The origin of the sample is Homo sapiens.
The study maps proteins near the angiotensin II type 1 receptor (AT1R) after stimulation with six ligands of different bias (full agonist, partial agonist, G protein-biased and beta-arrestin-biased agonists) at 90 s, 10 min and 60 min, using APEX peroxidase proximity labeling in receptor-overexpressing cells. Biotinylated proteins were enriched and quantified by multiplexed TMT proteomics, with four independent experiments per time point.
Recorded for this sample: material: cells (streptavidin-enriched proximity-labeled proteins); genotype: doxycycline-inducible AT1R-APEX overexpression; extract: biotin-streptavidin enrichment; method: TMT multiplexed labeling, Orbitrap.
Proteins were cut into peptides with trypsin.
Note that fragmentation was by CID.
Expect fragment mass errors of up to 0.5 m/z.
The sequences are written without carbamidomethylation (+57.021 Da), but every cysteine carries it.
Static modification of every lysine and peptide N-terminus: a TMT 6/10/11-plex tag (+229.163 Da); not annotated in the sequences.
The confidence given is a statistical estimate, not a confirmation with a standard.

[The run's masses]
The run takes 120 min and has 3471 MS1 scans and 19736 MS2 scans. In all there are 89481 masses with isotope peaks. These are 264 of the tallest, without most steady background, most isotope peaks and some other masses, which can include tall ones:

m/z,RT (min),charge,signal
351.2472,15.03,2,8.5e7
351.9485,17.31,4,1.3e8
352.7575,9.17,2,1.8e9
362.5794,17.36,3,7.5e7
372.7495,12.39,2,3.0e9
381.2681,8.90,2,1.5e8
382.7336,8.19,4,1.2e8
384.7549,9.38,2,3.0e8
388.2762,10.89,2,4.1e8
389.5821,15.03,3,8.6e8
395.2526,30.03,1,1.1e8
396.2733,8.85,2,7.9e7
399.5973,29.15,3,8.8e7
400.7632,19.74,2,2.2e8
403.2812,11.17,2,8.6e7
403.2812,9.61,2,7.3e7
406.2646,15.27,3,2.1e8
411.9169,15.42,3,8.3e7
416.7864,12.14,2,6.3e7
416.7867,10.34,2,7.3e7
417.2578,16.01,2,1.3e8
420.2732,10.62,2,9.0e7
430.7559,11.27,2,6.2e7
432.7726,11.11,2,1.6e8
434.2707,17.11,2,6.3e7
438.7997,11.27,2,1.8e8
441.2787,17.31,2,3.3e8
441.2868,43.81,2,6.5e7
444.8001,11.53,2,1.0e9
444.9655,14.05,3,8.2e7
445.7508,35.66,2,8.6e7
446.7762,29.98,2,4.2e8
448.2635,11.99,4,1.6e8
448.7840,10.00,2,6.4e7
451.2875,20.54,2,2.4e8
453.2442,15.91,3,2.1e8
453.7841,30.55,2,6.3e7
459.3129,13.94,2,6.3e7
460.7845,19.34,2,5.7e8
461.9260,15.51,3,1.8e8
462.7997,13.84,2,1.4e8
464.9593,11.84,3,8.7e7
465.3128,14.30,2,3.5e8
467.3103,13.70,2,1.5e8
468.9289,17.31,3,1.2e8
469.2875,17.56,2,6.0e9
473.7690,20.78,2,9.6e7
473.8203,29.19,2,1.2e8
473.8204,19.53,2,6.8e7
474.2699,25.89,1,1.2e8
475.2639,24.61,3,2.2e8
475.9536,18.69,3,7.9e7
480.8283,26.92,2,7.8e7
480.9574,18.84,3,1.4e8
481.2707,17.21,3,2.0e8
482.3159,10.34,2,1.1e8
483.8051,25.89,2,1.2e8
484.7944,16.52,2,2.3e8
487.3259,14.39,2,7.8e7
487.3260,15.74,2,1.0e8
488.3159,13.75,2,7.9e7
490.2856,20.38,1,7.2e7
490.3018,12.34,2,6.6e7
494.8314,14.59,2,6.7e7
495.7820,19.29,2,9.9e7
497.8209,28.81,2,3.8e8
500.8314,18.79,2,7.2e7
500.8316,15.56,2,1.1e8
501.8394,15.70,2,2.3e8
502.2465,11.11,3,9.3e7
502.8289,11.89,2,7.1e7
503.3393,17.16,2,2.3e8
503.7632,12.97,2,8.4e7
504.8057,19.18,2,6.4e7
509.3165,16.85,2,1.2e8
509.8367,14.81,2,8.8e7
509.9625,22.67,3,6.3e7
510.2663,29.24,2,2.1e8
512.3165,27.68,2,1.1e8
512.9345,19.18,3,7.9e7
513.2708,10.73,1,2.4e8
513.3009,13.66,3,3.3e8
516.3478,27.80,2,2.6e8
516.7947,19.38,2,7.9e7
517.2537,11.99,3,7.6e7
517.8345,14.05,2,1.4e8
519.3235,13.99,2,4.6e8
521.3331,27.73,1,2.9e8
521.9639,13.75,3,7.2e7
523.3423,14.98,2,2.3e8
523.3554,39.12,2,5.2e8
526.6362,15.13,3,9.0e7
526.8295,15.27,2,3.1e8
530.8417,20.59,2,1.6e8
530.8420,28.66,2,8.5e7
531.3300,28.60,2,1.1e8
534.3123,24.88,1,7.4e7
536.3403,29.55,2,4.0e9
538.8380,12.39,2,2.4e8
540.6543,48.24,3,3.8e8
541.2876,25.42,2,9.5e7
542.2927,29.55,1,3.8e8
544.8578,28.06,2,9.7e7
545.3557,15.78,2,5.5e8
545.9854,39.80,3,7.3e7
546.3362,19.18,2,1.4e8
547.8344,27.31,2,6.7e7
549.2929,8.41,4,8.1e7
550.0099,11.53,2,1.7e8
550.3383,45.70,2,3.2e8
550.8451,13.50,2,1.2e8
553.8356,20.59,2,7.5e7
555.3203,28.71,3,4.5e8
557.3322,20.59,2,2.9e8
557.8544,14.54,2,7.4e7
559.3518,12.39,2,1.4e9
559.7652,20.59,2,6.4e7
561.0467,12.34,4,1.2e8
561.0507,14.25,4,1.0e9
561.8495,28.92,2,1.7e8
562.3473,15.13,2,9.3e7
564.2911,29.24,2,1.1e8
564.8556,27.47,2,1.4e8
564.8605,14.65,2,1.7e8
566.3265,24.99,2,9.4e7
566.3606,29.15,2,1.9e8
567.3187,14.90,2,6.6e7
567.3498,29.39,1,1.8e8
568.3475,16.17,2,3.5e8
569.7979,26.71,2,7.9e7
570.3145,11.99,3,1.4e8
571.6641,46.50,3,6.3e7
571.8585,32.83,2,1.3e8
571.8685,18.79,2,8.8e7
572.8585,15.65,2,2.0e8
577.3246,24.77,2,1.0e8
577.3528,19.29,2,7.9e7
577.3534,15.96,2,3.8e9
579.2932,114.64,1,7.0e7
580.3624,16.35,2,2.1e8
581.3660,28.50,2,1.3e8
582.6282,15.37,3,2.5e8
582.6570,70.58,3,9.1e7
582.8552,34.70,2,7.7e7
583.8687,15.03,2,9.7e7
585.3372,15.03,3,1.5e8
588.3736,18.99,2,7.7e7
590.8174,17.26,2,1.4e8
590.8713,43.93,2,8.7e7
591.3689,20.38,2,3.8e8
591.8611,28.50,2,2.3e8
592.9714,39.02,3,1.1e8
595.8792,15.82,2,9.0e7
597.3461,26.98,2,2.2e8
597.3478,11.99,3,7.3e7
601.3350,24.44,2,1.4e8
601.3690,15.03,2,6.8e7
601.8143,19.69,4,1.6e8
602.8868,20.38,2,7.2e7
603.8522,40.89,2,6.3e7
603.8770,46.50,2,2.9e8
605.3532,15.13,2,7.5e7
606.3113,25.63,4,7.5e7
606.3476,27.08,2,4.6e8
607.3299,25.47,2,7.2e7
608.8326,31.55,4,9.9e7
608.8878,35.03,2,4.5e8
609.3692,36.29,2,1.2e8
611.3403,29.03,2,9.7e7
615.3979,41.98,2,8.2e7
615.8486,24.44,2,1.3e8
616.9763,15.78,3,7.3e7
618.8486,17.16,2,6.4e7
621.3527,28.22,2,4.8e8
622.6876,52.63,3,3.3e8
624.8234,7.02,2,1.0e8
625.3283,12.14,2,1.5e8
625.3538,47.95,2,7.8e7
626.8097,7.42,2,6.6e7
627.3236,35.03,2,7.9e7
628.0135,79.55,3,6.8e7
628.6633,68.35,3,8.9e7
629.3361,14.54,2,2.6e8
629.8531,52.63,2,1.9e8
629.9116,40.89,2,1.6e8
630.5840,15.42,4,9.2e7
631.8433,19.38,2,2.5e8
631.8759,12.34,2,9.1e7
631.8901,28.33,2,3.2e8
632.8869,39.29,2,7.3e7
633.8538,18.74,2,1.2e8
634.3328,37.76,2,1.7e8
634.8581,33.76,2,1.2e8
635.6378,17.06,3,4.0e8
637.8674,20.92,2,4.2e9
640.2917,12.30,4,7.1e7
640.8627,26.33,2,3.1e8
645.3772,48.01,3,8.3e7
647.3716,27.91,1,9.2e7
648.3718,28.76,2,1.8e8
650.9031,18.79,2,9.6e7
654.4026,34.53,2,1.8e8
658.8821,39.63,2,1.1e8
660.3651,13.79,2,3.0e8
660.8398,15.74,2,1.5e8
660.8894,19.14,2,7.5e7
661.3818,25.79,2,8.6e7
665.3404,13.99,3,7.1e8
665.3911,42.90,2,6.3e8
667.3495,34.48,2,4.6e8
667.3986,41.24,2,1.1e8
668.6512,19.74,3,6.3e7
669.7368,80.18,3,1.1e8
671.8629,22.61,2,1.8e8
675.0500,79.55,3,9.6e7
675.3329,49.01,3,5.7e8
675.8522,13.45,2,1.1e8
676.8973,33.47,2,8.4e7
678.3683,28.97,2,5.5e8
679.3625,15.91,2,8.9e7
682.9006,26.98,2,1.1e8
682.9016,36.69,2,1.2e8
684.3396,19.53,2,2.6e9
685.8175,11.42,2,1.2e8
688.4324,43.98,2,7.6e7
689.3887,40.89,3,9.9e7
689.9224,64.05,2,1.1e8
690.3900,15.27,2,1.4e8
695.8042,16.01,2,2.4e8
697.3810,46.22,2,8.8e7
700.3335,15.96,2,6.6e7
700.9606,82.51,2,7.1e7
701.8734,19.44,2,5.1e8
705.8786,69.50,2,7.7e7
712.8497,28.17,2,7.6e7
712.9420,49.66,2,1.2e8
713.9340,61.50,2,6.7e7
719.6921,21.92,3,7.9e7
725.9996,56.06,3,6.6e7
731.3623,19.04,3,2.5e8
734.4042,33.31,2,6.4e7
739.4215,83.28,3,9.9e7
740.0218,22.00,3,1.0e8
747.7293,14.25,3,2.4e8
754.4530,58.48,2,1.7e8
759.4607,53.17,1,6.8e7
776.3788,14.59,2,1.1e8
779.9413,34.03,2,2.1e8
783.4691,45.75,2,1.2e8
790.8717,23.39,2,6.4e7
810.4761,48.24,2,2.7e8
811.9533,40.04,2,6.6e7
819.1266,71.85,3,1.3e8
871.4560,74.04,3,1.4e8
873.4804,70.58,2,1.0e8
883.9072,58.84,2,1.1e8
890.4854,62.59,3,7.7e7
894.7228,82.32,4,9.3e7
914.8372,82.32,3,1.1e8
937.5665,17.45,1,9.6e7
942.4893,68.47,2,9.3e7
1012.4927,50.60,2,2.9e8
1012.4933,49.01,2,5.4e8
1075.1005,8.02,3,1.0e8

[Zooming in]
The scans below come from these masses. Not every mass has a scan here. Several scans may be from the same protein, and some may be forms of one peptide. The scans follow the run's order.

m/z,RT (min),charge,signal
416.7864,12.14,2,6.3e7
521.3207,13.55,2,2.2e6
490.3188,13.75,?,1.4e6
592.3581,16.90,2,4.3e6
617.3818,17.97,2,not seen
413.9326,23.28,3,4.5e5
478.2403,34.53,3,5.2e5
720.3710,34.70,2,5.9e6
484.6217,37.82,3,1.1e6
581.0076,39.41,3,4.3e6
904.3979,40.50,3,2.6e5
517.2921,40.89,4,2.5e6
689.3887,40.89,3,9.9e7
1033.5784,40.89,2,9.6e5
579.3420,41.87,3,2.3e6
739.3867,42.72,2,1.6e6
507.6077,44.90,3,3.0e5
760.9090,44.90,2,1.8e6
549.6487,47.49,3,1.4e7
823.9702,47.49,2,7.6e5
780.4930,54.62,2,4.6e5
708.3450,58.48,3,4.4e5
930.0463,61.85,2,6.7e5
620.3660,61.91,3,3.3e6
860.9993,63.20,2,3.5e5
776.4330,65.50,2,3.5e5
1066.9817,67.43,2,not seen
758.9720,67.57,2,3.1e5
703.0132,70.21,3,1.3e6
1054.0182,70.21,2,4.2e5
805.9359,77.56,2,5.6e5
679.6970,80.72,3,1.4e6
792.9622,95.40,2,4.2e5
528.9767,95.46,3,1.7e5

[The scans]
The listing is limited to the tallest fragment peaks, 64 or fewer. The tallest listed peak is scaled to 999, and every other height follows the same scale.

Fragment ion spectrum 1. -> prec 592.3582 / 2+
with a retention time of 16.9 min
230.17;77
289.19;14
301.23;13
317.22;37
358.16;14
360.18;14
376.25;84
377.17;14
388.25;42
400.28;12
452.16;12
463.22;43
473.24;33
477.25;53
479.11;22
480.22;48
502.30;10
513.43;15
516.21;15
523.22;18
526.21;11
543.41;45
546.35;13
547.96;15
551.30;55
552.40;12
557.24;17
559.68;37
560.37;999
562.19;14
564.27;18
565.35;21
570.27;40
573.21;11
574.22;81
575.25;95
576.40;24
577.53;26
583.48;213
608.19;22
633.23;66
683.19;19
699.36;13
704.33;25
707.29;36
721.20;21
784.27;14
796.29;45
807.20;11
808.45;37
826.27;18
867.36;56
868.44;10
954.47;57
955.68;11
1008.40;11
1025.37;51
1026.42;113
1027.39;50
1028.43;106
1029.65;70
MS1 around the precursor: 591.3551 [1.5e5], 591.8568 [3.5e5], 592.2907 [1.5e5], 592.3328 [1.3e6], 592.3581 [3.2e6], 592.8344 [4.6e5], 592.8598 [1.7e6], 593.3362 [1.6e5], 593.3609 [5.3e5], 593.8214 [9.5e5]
First choice: SAYGVTK - 0.99
Ions assigned:
317.22 → b1
376.25 → y1
377.17 → y1 iso1
388.25 → b2
477.25 → y2
551.30 → b3
552.40 → b3 iso1
576.40 → y3
583.48 → precursor-H2O 2+
608.19 → b4
707.29 → b5
808.45 → b6

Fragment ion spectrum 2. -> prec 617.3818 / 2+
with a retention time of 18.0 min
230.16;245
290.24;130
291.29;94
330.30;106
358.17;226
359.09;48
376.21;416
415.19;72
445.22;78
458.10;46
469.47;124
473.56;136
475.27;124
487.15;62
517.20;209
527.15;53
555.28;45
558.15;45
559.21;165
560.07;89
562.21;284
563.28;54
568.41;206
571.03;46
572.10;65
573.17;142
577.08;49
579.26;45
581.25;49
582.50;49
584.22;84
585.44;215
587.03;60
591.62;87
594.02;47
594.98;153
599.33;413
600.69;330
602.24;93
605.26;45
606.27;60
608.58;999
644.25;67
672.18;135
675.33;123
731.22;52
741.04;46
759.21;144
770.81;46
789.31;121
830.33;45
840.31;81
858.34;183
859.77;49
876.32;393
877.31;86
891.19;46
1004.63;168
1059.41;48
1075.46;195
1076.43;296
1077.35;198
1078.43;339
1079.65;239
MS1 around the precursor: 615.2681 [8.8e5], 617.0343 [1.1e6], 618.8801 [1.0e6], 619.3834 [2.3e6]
First choice: QSNLSVK - 0.99
Ions assigned:
358.17 → b1 or y1-H2O
376.21 → y1
445.22 → b2
458.10 → y2-NH3
475.27 → y2
559.21 → b3
562.21 → y3
563.28 → y3 iso1
608.58 → precursor-H2O 2+
644.25 → a4
672.18 → b4
675.33 → y4
731.22 → a5
759.21 → b5
789.31 → y5
830.33 → a6
840.31 → b6-H2O
858.34 → b6
876.32 → y6
877.31 → y6 iso1

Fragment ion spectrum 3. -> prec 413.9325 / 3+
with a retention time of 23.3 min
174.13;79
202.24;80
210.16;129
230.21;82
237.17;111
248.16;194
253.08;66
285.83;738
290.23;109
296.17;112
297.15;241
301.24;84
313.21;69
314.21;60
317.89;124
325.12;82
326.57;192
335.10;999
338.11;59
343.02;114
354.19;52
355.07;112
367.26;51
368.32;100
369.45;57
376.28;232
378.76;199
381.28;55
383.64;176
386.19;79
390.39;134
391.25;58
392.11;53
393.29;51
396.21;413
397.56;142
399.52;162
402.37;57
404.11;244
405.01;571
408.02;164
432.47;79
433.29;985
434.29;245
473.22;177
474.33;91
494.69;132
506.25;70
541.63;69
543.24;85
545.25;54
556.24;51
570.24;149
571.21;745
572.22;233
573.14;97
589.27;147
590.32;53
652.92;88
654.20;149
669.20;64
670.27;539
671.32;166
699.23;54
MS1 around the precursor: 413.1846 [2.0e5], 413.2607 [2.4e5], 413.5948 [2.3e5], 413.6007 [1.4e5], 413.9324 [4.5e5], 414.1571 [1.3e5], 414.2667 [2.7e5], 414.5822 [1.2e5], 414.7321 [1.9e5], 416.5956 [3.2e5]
First choice: VLEVHGK - 0.45; alternatively VIEVHGK - 0.45
Mass alone cannot separate the I and L versions.
Ions assigned for the leading candidate:
285.83 → y3 2+
301.24 → a1
335.10 → y4 2+
376.28 → y1
404.11 → b5 2+
408.02 → precursor-H2O 3+
433.29 → y2
434.29 → y2 iso1
543.24 → a3
570.24 → y3
571.21 → b3
572.22 → b3 iso1
669.20 → y4
670.27 → b4
671.32 → b4 iso1

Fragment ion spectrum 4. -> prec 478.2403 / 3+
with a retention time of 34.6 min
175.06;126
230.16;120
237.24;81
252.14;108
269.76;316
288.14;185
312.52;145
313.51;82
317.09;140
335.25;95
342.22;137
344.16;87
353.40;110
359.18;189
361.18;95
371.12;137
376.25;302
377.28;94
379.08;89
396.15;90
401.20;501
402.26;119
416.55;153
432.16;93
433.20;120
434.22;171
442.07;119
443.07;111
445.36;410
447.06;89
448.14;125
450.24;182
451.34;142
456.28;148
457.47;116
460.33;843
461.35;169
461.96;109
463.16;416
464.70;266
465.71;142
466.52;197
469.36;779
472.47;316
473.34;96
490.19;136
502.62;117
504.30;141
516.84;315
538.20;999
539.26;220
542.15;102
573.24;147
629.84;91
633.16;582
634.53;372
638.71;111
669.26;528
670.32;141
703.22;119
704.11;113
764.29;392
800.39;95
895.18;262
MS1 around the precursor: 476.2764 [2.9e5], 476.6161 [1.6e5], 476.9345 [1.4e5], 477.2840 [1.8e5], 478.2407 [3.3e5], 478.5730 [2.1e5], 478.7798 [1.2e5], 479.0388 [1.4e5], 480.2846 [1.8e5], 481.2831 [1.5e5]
First choice: ENCMMHLLR - 0.99
Ions assigned:
175.06 → y1
269.76 → y4 2+
288.14 → y2
335.25 → y5 2+
359.18 → b1
401.20 → y3
402.26 → y3 iso1
448.14 → b5 2+
472.47 → precursor-H2O 3+
516.84 → b6 2+
538.20 → y4
539.26 → y4 iso1
573.24 → b7 2+
629.84 → b8 2+
633.16 → b3
669.26 → y5
670.32 → y5 iso1
764.29 → b4
800.39 → y6
895.18 → b5

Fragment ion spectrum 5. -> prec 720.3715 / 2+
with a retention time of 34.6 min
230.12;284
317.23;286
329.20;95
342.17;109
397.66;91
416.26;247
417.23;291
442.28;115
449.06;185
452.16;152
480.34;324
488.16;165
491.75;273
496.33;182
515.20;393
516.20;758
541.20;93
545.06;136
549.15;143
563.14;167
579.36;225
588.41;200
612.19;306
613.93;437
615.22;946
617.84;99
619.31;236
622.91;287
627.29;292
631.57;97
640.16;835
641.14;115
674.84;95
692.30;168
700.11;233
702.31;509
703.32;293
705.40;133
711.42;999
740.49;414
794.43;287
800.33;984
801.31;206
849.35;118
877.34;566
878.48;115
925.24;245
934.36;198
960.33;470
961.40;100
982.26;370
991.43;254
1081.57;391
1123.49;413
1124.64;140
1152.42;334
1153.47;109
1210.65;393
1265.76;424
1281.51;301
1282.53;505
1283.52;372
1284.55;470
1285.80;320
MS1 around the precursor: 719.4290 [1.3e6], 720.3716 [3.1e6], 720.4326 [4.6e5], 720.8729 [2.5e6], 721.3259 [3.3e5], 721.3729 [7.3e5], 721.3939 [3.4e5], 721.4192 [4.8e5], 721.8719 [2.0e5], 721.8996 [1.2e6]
First choice: SYCPGMGVALR - 0.99
Ions assigned:
317.23 → b1
342.17 → y3-NH3
452.16 → a2
515.20 → y5
612.19 → a3
640.16 → b3
641.14 → b3 iso1
703.32 → y7
711.42 → precursor-H2O 2+
800.33 → y8
801.31 → y8 iso1
925.24 → b6
960.33 → y9
961.40 → y9 iso1
982.26 → b7
1123.49 → y10
1124.64 → y10 iso1
1152.42 → b9
1153.47 → b9 iso1

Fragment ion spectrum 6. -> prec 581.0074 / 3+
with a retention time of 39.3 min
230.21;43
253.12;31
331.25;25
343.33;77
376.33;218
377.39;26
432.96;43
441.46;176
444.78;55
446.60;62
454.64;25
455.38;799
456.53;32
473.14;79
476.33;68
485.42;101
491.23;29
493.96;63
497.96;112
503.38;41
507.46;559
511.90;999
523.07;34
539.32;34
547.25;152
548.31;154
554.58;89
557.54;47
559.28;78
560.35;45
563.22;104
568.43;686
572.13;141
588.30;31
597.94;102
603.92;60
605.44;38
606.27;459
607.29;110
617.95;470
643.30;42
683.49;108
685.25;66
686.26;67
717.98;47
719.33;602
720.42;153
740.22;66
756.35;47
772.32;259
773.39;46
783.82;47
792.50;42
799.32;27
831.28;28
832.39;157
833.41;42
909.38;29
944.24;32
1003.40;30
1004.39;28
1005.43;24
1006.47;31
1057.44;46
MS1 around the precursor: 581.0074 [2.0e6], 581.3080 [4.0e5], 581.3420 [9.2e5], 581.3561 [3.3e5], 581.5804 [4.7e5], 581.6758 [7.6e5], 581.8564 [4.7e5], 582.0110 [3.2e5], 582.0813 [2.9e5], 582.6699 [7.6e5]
First choice: TSEPQHLLVMK - 0.99
Ions assigned:
331.25 → b1
376.33 → y1
377.39 → y1 iso1
455.38 → b6 2+
485.42 → y6 2+
507.46 → y2
511.90 → b7 2+
547.25 → b3
568.43 → b8 2+
588.30 → y3-H2O
597.94 → y8 2+
606.27 → y3
607.29 → y3 iso1
617.95 → b9 2+
683.49 → b10 2+
719.33 → y4
720.42 → y4 iso1
772.32 → b5
773.39 → b5 iso1
832.39 → y5
833.41 → y5 iso1
909.38 → b6

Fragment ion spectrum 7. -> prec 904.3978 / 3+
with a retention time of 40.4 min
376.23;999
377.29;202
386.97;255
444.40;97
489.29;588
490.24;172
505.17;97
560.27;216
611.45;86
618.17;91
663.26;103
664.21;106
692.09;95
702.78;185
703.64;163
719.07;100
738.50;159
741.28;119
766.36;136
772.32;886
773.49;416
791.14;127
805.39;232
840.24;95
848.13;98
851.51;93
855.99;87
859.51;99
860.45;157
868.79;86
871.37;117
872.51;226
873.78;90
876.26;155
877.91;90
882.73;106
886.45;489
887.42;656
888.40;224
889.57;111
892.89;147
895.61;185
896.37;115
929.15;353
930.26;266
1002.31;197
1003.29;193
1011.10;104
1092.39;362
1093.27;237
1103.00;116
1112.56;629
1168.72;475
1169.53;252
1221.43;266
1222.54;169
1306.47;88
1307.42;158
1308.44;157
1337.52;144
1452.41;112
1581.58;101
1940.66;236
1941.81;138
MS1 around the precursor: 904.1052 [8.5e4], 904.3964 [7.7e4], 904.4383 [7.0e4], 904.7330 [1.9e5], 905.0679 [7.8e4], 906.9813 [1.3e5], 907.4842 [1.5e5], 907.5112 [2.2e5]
First choice: YEEDYYEDDEEDDPDALK - 0.99
Ions assigned:
376.23 → y1
377.29 → y1 iso1
444.40 → y6 2+
489.29 → y2
490.24 → y2 iso1
560.27 → y3
766.36 → b4
772.32 → y5
773.49 → y5 iso1
791.14 → b10 2+
887.42 → y6
888.40 → y6 iso1
929.15 → b5
930.26 → b5 iso1
1002.31 → y7
1092.39 → b6
1093.27 → b6 iso1
1103.00 → b16-H2O 2+
1168.72 → b17 2+
1221.43 → b7
1222.54 → b7 iso1

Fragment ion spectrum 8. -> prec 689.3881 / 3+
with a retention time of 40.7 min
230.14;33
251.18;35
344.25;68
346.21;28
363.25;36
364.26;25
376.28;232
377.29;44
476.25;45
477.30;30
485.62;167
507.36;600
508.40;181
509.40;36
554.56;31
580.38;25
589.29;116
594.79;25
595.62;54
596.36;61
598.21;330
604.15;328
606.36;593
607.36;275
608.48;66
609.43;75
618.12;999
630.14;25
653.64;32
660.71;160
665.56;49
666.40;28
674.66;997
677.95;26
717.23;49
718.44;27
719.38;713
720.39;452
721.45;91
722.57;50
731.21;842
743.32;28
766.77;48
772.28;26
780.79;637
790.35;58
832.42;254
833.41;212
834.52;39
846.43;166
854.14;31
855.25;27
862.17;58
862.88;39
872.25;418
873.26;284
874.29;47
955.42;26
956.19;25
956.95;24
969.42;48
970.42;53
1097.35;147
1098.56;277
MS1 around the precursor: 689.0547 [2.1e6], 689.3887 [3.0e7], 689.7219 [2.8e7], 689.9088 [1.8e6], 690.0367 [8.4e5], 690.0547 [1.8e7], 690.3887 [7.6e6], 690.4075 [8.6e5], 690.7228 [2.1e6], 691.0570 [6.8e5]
Compared with scan 6, the neutral mass is about 325.14 Da heavier. Shared peaks include scan 6's y1, y2, y3, y4, y5 and y8 2+. Moved by the same mass, divided by the ion's charge: scan 6's b3 to 872.25 (b6 here), b5 to 1097.35 (b8 here), b6 2+ to 618.12 (b9 2+ here), b7 2+ to 674.66 (b10 2+ here), b8 2+ to 731.21 (b11 2+ here).
First choice: NPNTSEPQHLLVMK - 0.99
Ions assigned:
344.25 → b1
376.28 → y1
377.29 → y1 iso1
485.62 → b7 2+ or y6 2+
507.36 → y2
508.40 → y2 iso1
589.29 → y3-NH3 or y8-NH3 2+
598.21 → y8 2+
606.36 → y3
607.36 → y3 iso1
618.12 → b9 2+
674.66 → b10 2+
719.38 → y4
731.21 → b11 2+
743.32 → b5
780.79 → b12 2+
832.42 → y5
846.43 → b13 2+
872.25 → b6
873.26 → b6 iso1
1097.35 → b8

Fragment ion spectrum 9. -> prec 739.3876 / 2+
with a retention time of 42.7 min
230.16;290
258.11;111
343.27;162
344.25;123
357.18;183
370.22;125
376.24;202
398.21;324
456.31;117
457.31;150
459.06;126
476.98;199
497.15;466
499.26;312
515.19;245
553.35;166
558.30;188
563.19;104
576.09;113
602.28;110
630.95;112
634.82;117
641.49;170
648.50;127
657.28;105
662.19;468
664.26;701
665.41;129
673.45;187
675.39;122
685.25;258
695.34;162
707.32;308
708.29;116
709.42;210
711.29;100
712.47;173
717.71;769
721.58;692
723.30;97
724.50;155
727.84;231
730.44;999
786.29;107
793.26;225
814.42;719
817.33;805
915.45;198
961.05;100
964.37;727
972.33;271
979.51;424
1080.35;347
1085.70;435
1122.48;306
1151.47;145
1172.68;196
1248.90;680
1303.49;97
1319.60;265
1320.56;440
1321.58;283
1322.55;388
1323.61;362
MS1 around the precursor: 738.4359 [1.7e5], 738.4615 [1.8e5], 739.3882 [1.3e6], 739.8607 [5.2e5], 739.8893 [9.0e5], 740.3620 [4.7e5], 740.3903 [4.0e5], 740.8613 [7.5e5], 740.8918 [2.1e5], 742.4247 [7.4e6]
First choice: PATWETGISMR - 0.99
Ions assigned:
370.22 → a2
398.21 → b2
499.26 → b3
563.19 → y5
657.28 → a4
664.26 → y6
665.41 → y6 iso1
685.25 → b4
730.44 → precursor-H2O 2+
793.26 → y7
814.42 → b5
915.45 → b6
972.33 → b7
979.51 → y8
1080.35 → y9
1085.70 → b8
1151.47 → y10
1172.68 → b9
1303.49 → b10

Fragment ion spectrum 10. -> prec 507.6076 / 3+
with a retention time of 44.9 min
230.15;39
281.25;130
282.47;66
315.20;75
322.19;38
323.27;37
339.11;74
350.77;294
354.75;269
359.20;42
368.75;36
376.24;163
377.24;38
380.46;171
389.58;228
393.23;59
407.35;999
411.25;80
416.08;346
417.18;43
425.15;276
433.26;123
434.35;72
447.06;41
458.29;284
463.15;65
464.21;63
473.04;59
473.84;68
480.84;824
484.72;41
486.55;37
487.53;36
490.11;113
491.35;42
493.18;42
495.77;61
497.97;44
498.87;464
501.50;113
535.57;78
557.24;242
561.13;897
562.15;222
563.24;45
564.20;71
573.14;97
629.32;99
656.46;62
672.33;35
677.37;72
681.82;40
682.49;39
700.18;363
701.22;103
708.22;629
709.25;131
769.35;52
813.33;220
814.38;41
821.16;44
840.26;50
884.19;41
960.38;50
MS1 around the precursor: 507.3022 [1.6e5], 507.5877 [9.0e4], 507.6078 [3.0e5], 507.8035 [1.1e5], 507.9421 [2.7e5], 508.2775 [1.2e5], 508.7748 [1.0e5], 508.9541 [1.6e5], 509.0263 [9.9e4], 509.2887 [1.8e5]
First choice: EAAQAIFPSMAR - 0.99
Ions assigned:
281.25 → y5 2+
350.77 → b5 2+
354.75 → y6 2+
407.35 → b6 2+
411.25 → y7 2+
480.84 → b7 2+
561.13 → y5
562.15 → y5 iso1
629.32 → b4
700.18 → b5
701.22 → b5 iso1
708.22 → y6
709.25 → y6 iso1
813.33 → b6
814.38 → b6 iso1
960.38 → b7

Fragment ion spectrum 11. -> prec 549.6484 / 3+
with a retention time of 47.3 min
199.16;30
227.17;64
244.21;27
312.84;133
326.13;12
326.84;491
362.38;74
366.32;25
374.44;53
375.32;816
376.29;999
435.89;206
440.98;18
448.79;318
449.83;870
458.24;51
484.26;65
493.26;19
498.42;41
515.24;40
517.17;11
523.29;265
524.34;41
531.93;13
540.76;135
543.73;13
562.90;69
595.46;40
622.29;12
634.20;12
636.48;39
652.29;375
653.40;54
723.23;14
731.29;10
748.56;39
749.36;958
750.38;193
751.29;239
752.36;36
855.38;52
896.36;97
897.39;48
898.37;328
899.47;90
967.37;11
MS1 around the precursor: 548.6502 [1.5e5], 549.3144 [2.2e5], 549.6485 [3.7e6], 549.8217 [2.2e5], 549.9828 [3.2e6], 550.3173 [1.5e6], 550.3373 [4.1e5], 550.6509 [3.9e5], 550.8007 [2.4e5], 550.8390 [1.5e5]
First choice: VEGHVFPEFK - 0.99
Ions assigned:
326.84 → b4 2+ or y3 2+
375.32 → y4 2+
376.29 → y1 or b5 2+
448.79 → y5 2+
449.83 → b6 2+
458.24 → b2
515.24 → b3
523.29 → y2
524.34 → y2 iso1
562.90 → b8 2+
595.46 → y8 2+
636.48 → b9 2+
652.29 → y3 or b4
749.36 → y4
750.38 → y4 iso1
751.29 → b5
752.36 → b5 iso1
896.36 → y5
897.39 → y5 iso1
898.37 → b6
899.47 → b6 iso1

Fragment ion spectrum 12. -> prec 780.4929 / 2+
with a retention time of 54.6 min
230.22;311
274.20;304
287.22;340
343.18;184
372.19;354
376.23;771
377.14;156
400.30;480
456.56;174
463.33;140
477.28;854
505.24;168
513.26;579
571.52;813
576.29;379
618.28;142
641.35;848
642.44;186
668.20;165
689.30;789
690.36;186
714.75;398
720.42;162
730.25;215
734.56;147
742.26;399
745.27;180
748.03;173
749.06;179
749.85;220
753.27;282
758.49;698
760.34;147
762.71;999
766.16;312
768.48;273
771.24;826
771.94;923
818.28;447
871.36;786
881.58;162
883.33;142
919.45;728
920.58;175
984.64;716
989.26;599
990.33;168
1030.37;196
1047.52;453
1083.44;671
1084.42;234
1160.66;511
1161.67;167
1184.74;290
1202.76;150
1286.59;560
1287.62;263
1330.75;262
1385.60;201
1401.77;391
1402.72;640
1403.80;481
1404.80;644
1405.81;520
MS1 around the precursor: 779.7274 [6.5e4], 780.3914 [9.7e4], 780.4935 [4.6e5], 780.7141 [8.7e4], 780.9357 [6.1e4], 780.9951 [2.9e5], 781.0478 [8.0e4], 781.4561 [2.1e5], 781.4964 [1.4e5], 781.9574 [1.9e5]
First choice: GILQTELVTK - 0.99
Ions assigned:
287.22 → b1
372.19 → a2
376.23 → y1
377.14 → y1 iso1
400.30 → b2
477.28 → y2
513.26 → b3
576.29 → y3
641.35 → b4
642.44 → b4 iso1
689.30 → y4
690.36 → y4 iso1
742.26 → b5
771.24 → precursor-H2O 2+
818.28 → y5
871.36 → b6
919.45 → y6
920.58 → y6 iso1
984.64 → b7
1047.52 → y7
1083.44 → b8
1084.42 → b8 iso1
1160.66 → y8
1161.67 → y8 iso1
1184.74 → b9

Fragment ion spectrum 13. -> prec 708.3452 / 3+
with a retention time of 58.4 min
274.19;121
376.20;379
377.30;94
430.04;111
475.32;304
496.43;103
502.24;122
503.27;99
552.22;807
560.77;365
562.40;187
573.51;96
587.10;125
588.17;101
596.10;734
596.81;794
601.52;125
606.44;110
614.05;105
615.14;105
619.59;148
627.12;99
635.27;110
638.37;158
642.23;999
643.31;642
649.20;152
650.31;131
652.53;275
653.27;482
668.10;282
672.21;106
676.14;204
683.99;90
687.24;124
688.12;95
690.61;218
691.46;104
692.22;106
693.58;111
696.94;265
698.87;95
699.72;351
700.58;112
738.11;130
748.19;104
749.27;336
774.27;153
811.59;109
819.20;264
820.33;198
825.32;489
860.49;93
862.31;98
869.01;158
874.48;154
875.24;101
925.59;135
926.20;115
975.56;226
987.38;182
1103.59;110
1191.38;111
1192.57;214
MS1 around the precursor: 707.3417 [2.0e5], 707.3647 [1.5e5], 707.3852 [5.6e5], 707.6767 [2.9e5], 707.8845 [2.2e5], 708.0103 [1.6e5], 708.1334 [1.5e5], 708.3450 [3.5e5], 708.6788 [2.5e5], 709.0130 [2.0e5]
First choice: EEVCDEEALLGM[Oxidation]DLVR - 0.90
Ions assigned:
274.19 → y2
502.24 → y4 or y9 2+
560.77 → b7 2+
596.10 → b8 2+
649.20 → y5
653.27 → b9 2+
738.11 → b11 2+
811.59 → b12 2+
862.31 → b5
869.01 → b13 2+
925.59 → b14 2+
1191.38 → b8

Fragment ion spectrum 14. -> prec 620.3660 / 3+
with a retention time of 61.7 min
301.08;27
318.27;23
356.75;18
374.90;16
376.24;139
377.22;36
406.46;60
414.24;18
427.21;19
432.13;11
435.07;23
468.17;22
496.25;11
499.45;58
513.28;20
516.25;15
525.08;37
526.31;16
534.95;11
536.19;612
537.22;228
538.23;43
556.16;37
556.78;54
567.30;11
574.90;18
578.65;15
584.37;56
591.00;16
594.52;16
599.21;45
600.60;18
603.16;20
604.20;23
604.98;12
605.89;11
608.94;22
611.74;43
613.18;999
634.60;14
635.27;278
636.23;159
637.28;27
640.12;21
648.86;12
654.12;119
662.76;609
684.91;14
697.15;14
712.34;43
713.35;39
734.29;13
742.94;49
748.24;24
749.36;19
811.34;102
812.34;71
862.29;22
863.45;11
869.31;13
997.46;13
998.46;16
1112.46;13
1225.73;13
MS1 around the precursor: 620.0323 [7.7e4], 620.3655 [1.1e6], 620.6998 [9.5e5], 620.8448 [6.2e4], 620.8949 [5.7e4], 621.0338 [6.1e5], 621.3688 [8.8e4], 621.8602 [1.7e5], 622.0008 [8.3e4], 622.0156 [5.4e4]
First choice: AANILVGENLVCK - 0.99
Ions assigned:
301.08 → b1
318.27 → y3 2+
376.24 → y1
377.22 → y1 iso1
468.17 → b3-H2O
536.19 → y2
537.22 → y2 iso1
556.16 → b9 2+
599.21 → b4
613.18 → b10 2+
635.27 → y3
662.76 → b11 2+
712.34 → b5
748.24 → y4
811.34 → b6
862.29 → y5
863.45 → y5 iso1
997.46 → b8

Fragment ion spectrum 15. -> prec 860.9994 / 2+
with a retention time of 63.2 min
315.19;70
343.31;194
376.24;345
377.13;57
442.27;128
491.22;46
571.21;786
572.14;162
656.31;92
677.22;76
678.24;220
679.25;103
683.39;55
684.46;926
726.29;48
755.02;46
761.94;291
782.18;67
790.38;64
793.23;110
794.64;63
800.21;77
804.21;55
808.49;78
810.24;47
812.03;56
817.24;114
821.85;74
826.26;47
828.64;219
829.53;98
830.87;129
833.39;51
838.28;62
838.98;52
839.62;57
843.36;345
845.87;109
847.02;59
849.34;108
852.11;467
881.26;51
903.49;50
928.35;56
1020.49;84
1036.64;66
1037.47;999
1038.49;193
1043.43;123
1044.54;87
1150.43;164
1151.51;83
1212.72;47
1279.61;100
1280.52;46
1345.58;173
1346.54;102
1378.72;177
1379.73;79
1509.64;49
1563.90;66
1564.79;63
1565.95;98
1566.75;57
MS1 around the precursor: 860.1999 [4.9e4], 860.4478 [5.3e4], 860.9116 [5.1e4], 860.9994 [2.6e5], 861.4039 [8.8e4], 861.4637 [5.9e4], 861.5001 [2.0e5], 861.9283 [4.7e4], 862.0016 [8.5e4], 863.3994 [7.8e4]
First choice: IVEIPFN[Deamidated]STNK - 0.55; alternatively IVEIPFNSTN[Deamidated]K - 0.45
Positional isomers that this scan does not fully resolve.
Ions assigned for the leading candidate:
315.19 → a1
343.31 → b1
376.24 → y1
377.13 → y1 iso1
442.27 → b2
571.21 → b3
572.14 → b3 iso1
656.31 → a4
678.24 → y4
679.25 → y4 iso1
684.46 → b4
793.23 → y5
852.11 → precursor-H2O 2+
928.35 → b6
1020.49 → y7-NH3
1037.47 → y7
1038.49 → y7 iso1
1043.43 → b7
1044.54 → b7 iso1
1150.43 → y8
1151.51 → y8 iso1
1279.61 → y9
1280.52 → y9 iso1
1345.58 → b10
1346.54 → b10 iso1
1378.72 → y10
1379.73 → y10 iso1

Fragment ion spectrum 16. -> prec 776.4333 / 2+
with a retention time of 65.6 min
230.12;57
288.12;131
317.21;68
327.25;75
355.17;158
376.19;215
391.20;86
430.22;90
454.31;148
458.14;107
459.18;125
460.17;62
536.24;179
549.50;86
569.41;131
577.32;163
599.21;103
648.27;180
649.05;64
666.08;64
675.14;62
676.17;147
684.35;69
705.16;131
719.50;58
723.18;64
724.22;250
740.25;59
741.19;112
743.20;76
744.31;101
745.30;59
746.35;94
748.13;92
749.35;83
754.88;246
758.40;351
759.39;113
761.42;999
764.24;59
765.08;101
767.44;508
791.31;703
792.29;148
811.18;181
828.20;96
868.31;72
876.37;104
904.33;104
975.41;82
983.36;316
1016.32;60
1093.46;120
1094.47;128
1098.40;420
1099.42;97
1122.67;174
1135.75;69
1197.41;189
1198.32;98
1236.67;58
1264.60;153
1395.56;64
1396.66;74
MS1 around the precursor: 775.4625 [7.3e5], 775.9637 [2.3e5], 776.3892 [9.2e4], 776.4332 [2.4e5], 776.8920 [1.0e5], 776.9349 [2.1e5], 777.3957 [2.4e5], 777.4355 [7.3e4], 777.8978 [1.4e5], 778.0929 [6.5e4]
First choice: SLFVDLGSSELR - 0.99
Ions assigned:
288.12 → y2
317.21 → b1
430.22 → b2
577.32 → b3
648.27 → y6
743.20 → y7-H2O
744.31 → y7-NH3
745.30 → y7-NH3 iso1
761.42 → y7
767.44 → precursor-H2O 2+
791.31 → b5
792.29 → b5 iso1
876.37 → y8
904.33 → b6
975.41 → y9
1122.67 → y10
1135.75 → b9
1236.67 → a10
1264.60 → b10

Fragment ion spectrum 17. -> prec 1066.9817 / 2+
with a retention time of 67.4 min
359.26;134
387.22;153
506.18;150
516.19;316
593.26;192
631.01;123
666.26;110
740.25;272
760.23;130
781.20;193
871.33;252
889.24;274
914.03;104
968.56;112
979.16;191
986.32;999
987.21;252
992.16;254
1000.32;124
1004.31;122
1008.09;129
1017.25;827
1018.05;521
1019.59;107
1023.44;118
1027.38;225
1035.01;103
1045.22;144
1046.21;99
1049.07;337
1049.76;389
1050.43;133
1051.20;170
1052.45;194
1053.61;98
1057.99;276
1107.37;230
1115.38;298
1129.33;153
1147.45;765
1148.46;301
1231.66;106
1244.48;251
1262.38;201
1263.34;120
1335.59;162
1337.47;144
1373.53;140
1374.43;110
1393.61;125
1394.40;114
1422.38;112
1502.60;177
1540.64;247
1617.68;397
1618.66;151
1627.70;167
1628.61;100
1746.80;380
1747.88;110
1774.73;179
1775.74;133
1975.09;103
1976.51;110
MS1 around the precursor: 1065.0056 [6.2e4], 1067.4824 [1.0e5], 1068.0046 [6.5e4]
First choice: EFSFMDEEEEDEIRV - 0.99
Ions assigned:
387.22 → y3
506.18 → b2
516.19 → y4
593.26 → b3
740.25 → b4
760.23 → y6
871.33 → b5
889.24 → y7
986.32 → b6
987.21 → b6 iso1
1000.32 → y8-H2O
1057.99 → precursor-H2O 2+
1115.38 → b7
1147.45 → y9
1148.46 → y9 iso1
1244.48 → b8
1262.38 → y10
1263.34 → y10 iso1
1373.53 → b9
1374.43 → b9 iso1
1393.61 → y11
1502.60 → b10
1540.64 → y12
1617.68 → b11
1618.66 → b11 iso1
1627.70 → y13
1628.61 → y13 iso1
1774.73 → y14
1775.74 → y14 iso1

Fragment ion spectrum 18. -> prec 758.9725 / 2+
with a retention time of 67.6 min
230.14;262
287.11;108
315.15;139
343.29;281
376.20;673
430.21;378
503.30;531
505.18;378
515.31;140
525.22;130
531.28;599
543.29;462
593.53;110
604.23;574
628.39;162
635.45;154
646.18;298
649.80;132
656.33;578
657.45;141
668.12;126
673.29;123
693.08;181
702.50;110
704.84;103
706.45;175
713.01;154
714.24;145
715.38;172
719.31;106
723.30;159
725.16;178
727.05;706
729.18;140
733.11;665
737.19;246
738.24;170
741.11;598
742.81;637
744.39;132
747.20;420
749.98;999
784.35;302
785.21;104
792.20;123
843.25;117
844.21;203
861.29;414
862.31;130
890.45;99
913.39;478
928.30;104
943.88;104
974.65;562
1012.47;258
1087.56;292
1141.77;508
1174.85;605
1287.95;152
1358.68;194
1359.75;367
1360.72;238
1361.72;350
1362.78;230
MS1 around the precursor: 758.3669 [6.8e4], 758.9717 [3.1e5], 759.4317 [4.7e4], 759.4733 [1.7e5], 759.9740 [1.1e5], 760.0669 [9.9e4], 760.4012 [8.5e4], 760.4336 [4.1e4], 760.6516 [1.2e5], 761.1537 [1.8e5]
First choice: LSLLQEVEK - 0.99
Ions assigned:
315.15 → a1
343.29 → b1
376.20 → y1
430.21 → b2
505.18 → y2
515.31 → a3
525.22 → b3-H2O
543.29 → b3
604.23 → y3
628.39 → a4
656.33 → b4
657.45 → b4 iso1
715.38 → y4-H2O
733.11 → y4
749.98 → precursor-H2O 2+
784.35 → b5
785.21 → b5 iso1
861.29 → y5
862.31 → y5 iso1
913.39 → b6
974.65 → y6
1012.47 → b7
1087.56 → y7
1141.77 → b8
1174.85 → y8

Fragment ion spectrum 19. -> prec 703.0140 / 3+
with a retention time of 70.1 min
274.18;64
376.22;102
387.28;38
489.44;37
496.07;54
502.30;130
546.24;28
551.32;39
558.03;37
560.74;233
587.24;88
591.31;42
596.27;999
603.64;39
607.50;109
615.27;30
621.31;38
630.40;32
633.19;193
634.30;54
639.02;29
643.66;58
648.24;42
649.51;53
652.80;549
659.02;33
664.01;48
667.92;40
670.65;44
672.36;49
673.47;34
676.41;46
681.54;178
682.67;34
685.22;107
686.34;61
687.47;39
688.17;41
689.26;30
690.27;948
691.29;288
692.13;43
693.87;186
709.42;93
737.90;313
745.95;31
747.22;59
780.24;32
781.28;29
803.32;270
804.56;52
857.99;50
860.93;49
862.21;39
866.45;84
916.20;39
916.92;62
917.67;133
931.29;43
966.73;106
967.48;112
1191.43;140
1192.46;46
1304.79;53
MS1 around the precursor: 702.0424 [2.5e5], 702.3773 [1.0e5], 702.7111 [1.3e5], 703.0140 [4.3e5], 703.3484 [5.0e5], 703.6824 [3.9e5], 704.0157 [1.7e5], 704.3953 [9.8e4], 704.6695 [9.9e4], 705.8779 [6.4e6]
Relative to scan 13, the neutral mass is about 15.99 Da lighter. The peaks in common include that scan's b5, b7 2+, b8, b8 2+, b9 2+, b11 2+ and y2. Shifted by that mass, divided by the ion's charge: scan 13's b13 2+ to 860.93, b14 2+ to 917.67, y5 to 633.19.
First choice: EEVCDEEALLGMDLVR - 0.99
Ions assigned:
274.18 → y2
387.28 → y3
502.30 → y4
560.74 → b7 2+
587.24 → b3
596.27 → b8 2+
615.27 → y5-H2O
633.19 → y5
634.30 → y5 iso1
652.80 → b9 2+
690.27 → y6
691.29 → y6 iso1
709.42 → b10 2+
737.90 → b11 2+
747.22 → b4
803.32 → y7
860.93 → b13 2+
862.21 → b5
917.67 → b14 2+
966.73 → b15 2+
1191.43 → b8
1192.46 → b8 iso1

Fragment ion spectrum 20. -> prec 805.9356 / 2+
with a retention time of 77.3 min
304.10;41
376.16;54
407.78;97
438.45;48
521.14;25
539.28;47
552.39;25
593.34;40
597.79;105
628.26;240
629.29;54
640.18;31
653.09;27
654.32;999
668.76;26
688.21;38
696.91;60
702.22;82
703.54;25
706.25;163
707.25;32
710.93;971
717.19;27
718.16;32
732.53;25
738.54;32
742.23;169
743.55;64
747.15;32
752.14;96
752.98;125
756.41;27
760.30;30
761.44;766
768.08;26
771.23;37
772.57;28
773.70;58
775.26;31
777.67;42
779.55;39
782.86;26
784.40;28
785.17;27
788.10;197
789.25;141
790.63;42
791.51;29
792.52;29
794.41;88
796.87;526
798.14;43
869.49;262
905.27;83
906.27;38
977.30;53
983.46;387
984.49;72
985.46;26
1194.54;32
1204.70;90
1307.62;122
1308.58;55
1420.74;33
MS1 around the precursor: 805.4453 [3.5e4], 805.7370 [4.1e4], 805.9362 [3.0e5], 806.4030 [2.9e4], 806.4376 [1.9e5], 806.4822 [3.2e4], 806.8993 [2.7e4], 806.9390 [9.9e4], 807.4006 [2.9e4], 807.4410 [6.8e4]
First choice: DFTIYNPNLLTA - 0.99
Ions assigned:
304.10 → y3
593.34 → b3
628.26 → y6
629.29 → y6 iso1
688.21 → b4-H2O
706.25 → b4
707.25 → b4 iso1
742.23 → y7
796.87 → precursor-H2O 2+
869.49 → b5
905.27 → y8
906.27 → y8 iso1
983.46 → b6
984.49 → b6 iso1
1194.54 → b8
1307.62 → b9
1308.58 → b9 iso1
1420.74 → b10

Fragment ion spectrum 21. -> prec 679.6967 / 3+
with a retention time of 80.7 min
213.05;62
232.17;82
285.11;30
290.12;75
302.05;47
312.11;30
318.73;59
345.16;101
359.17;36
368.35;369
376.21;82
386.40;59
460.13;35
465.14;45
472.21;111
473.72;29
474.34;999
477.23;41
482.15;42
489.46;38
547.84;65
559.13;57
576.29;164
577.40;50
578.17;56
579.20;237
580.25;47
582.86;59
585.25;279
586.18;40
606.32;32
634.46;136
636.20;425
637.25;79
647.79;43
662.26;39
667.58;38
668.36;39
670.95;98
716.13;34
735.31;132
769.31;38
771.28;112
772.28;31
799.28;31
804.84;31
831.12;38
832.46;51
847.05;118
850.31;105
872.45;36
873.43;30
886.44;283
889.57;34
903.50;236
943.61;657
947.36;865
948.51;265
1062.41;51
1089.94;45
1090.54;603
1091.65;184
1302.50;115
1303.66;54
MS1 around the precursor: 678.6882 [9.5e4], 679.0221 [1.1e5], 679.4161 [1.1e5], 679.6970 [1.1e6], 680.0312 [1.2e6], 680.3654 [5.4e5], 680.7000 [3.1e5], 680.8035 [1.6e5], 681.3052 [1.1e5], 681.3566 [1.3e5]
First choice: LEIWDGFPDVGPHIGR - 0.99
Ions assigned:
232.17 → y2
290.12 → y5 2+
318.73 → y6 2+
345.16 → y3
368.35 → y7 2+
472.21 → b2
474.34 → y9 2+
482.15 → y4
547.84 → y10 2+
576.29 → y11 2+
579.20 → y5
580.25 → y5 iso1
585.25 → b3
586.18 → b3 iso1
636.20 → y6
637.25 → y6 iso1
735.31 → y7
769.31 → b12-H2O 2+
771.28 → b4
772.28 → b4 iso1
847.05 → b13 2+
850.31 → y8
886.44 → b5
903.50 → b14 2+
947.36 → y9
948.51 → y9 iso1
1090.54 → b7
1091.65 → b7 iso1
1302.50 → b9
1303.66 → b9 iso1

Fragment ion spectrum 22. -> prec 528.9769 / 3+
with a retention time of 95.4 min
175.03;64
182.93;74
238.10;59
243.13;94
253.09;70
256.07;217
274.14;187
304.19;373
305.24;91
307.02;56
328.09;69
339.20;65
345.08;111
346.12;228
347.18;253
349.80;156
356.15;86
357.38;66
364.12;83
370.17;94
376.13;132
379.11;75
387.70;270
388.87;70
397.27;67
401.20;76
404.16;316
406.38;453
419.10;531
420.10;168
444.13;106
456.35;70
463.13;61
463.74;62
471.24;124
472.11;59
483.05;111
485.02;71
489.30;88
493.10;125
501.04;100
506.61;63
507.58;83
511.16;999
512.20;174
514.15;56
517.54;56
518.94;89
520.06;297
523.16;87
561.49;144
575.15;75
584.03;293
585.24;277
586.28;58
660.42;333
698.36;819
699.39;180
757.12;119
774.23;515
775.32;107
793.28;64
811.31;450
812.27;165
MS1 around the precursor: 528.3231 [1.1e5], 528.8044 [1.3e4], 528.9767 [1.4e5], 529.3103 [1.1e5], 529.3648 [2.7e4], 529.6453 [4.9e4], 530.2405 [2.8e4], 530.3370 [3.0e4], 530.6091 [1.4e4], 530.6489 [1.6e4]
First choice: LLELLNQLDER - 0.99
Ions assigned:
175.03 → y1
304.19 → y2
387.70 → y6 2+
397.27 → b5-H2O 2+
406.38 → b5 2+
419.10 → y3
420.10 → y3 iso1
444.13 → y7 2+
456.35 → b2
463.13 → b6 2+
514.15 → y4-H2O
523.16 → precursor-H2O 3+
584.03 → b8 2+
660.42 → y5
698.36 → b4
699.39 → b4 iso1
774.23 → y6
775.32 → y6 iso1
811.31 → b5
812.27 → b5 iso1

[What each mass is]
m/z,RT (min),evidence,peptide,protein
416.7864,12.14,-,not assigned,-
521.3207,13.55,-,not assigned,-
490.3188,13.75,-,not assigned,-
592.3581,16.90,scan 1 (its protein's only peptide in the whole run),SAYGVTK,CBR1 (rests on one peptide)
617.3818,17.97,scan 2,QSNLSVK,SCRN3
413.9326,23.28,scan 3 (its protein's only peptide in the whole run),VLEVHGK (I or L uncertain),CUL2 (or a close relative) (rests on one peptide)
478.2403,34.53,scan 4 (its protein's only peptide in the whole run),ENCMMHLLR,ABR (rests on one peptide)
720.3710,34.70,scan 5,SYCPGMGVALR,ATP1A1 (or a close relative)
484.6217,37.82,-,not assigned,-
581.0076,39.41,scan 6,TSEPQHLLVMK,ATP1A1
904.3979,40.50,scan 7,YEEDYYEDDEEDDPDALK,IPO9
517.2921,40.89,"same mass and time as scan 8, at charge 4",NPNTSEPQHLLVMK,ATP1A1
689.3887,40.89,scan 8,NPNTSEPQHLLVMK,ATP1A1
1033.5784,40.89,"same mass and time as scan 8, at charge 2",NPNTSEPQHLLVMK,ATP1A1
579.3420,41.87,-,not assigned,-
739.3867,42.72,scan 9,PATWETGISMR,NRP1
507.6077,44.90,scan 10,EAAQAIFPSMAR,VANGL1
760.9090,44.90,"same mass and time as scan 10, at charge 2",EAAQAIFPSMAR,VANGL1
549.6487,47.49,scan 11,VEGHVFPEFK,HGS
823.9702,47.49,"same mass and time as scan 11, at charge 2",VEGHVFPEFK,HGS
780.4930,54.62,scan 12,GILQTELVTK,YES1
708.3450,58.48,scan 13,EEVCDEEALLGM[Oxidation]DLVR,SCRN3
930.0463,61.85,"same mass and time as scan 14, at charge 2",AANILVGENLVCK,YES1 (or a close relative)
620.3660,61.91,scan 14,AANILVGENLVCK,YES1 (or a close relative)
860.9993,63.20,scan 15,IVEIPFN[Deamidated]STNK (site uncertain),ATP1A1
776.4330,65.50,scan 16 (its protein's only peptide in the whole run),SLFVDLGSSELR,DOCK4 (rests on one peptide)
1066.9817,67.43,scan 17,EFSFMDEEEEDEIRV,CDC42EP4
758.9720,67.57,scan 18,LSLLQEVEK,KIF1A
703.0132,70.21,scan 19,EEVCDEEALLGMDLVR,SCRN3
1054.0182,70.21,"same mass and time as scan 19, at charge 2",EEVCDEEALLGMDLVR,SCRN3
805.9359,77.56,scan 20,DFTIYNPNLLTA,VANGL1
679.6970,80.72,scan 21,LEIWDGFPDVGPHIGR,NRP1
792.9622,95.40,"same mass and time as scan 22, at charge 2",LLELLNQLDER,HGS
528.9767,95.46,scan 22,LLELLNQLDER,HGS

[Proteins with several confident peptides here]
- Scans 2, 13 and 19: 2 peptides of Secernin-3 (SCRN3, Q0VDG4). These scans cover residues 99-114 and 415-421 of its 424 residues.
- Scans 5, 6, 8 and 15: 4 peptides of Sodium/potassium-transporting ATPase subunit alpha-1 (ATP1A1, P05023). These scans cover residues 477-487, 495-508 and 969-979 of its 1023 residues. 1 of the peptides could also come from a close relative.
- Scans 9 and 21: 2 peptides of Neuropilin-1 (NRP1, O14786). These scans cover residues 211-226 and 408-418 of its 923 residues.
- Scans 10 and 20: 2 peptides of Vang-like protein 1 (VANGL1, Q8TAA9). These scans cover residues 286-297 and 392-403 of its 524 residues.
- Scans 11 and 22: 2 peptides of Hepatocyte growth factor-regulated tyrosine kinase substrate (HGS, O14964). These scans cover residues 137-146 and 453-463 of its 777 residues.
- Scans 12 and 14: 2 peptides of Tyrosine-protein kinase Yes (YES1, P07947). These scans cover residues 399-411 and 459-468 of its 543 residues. 1 of the peptides could also come from a close relative.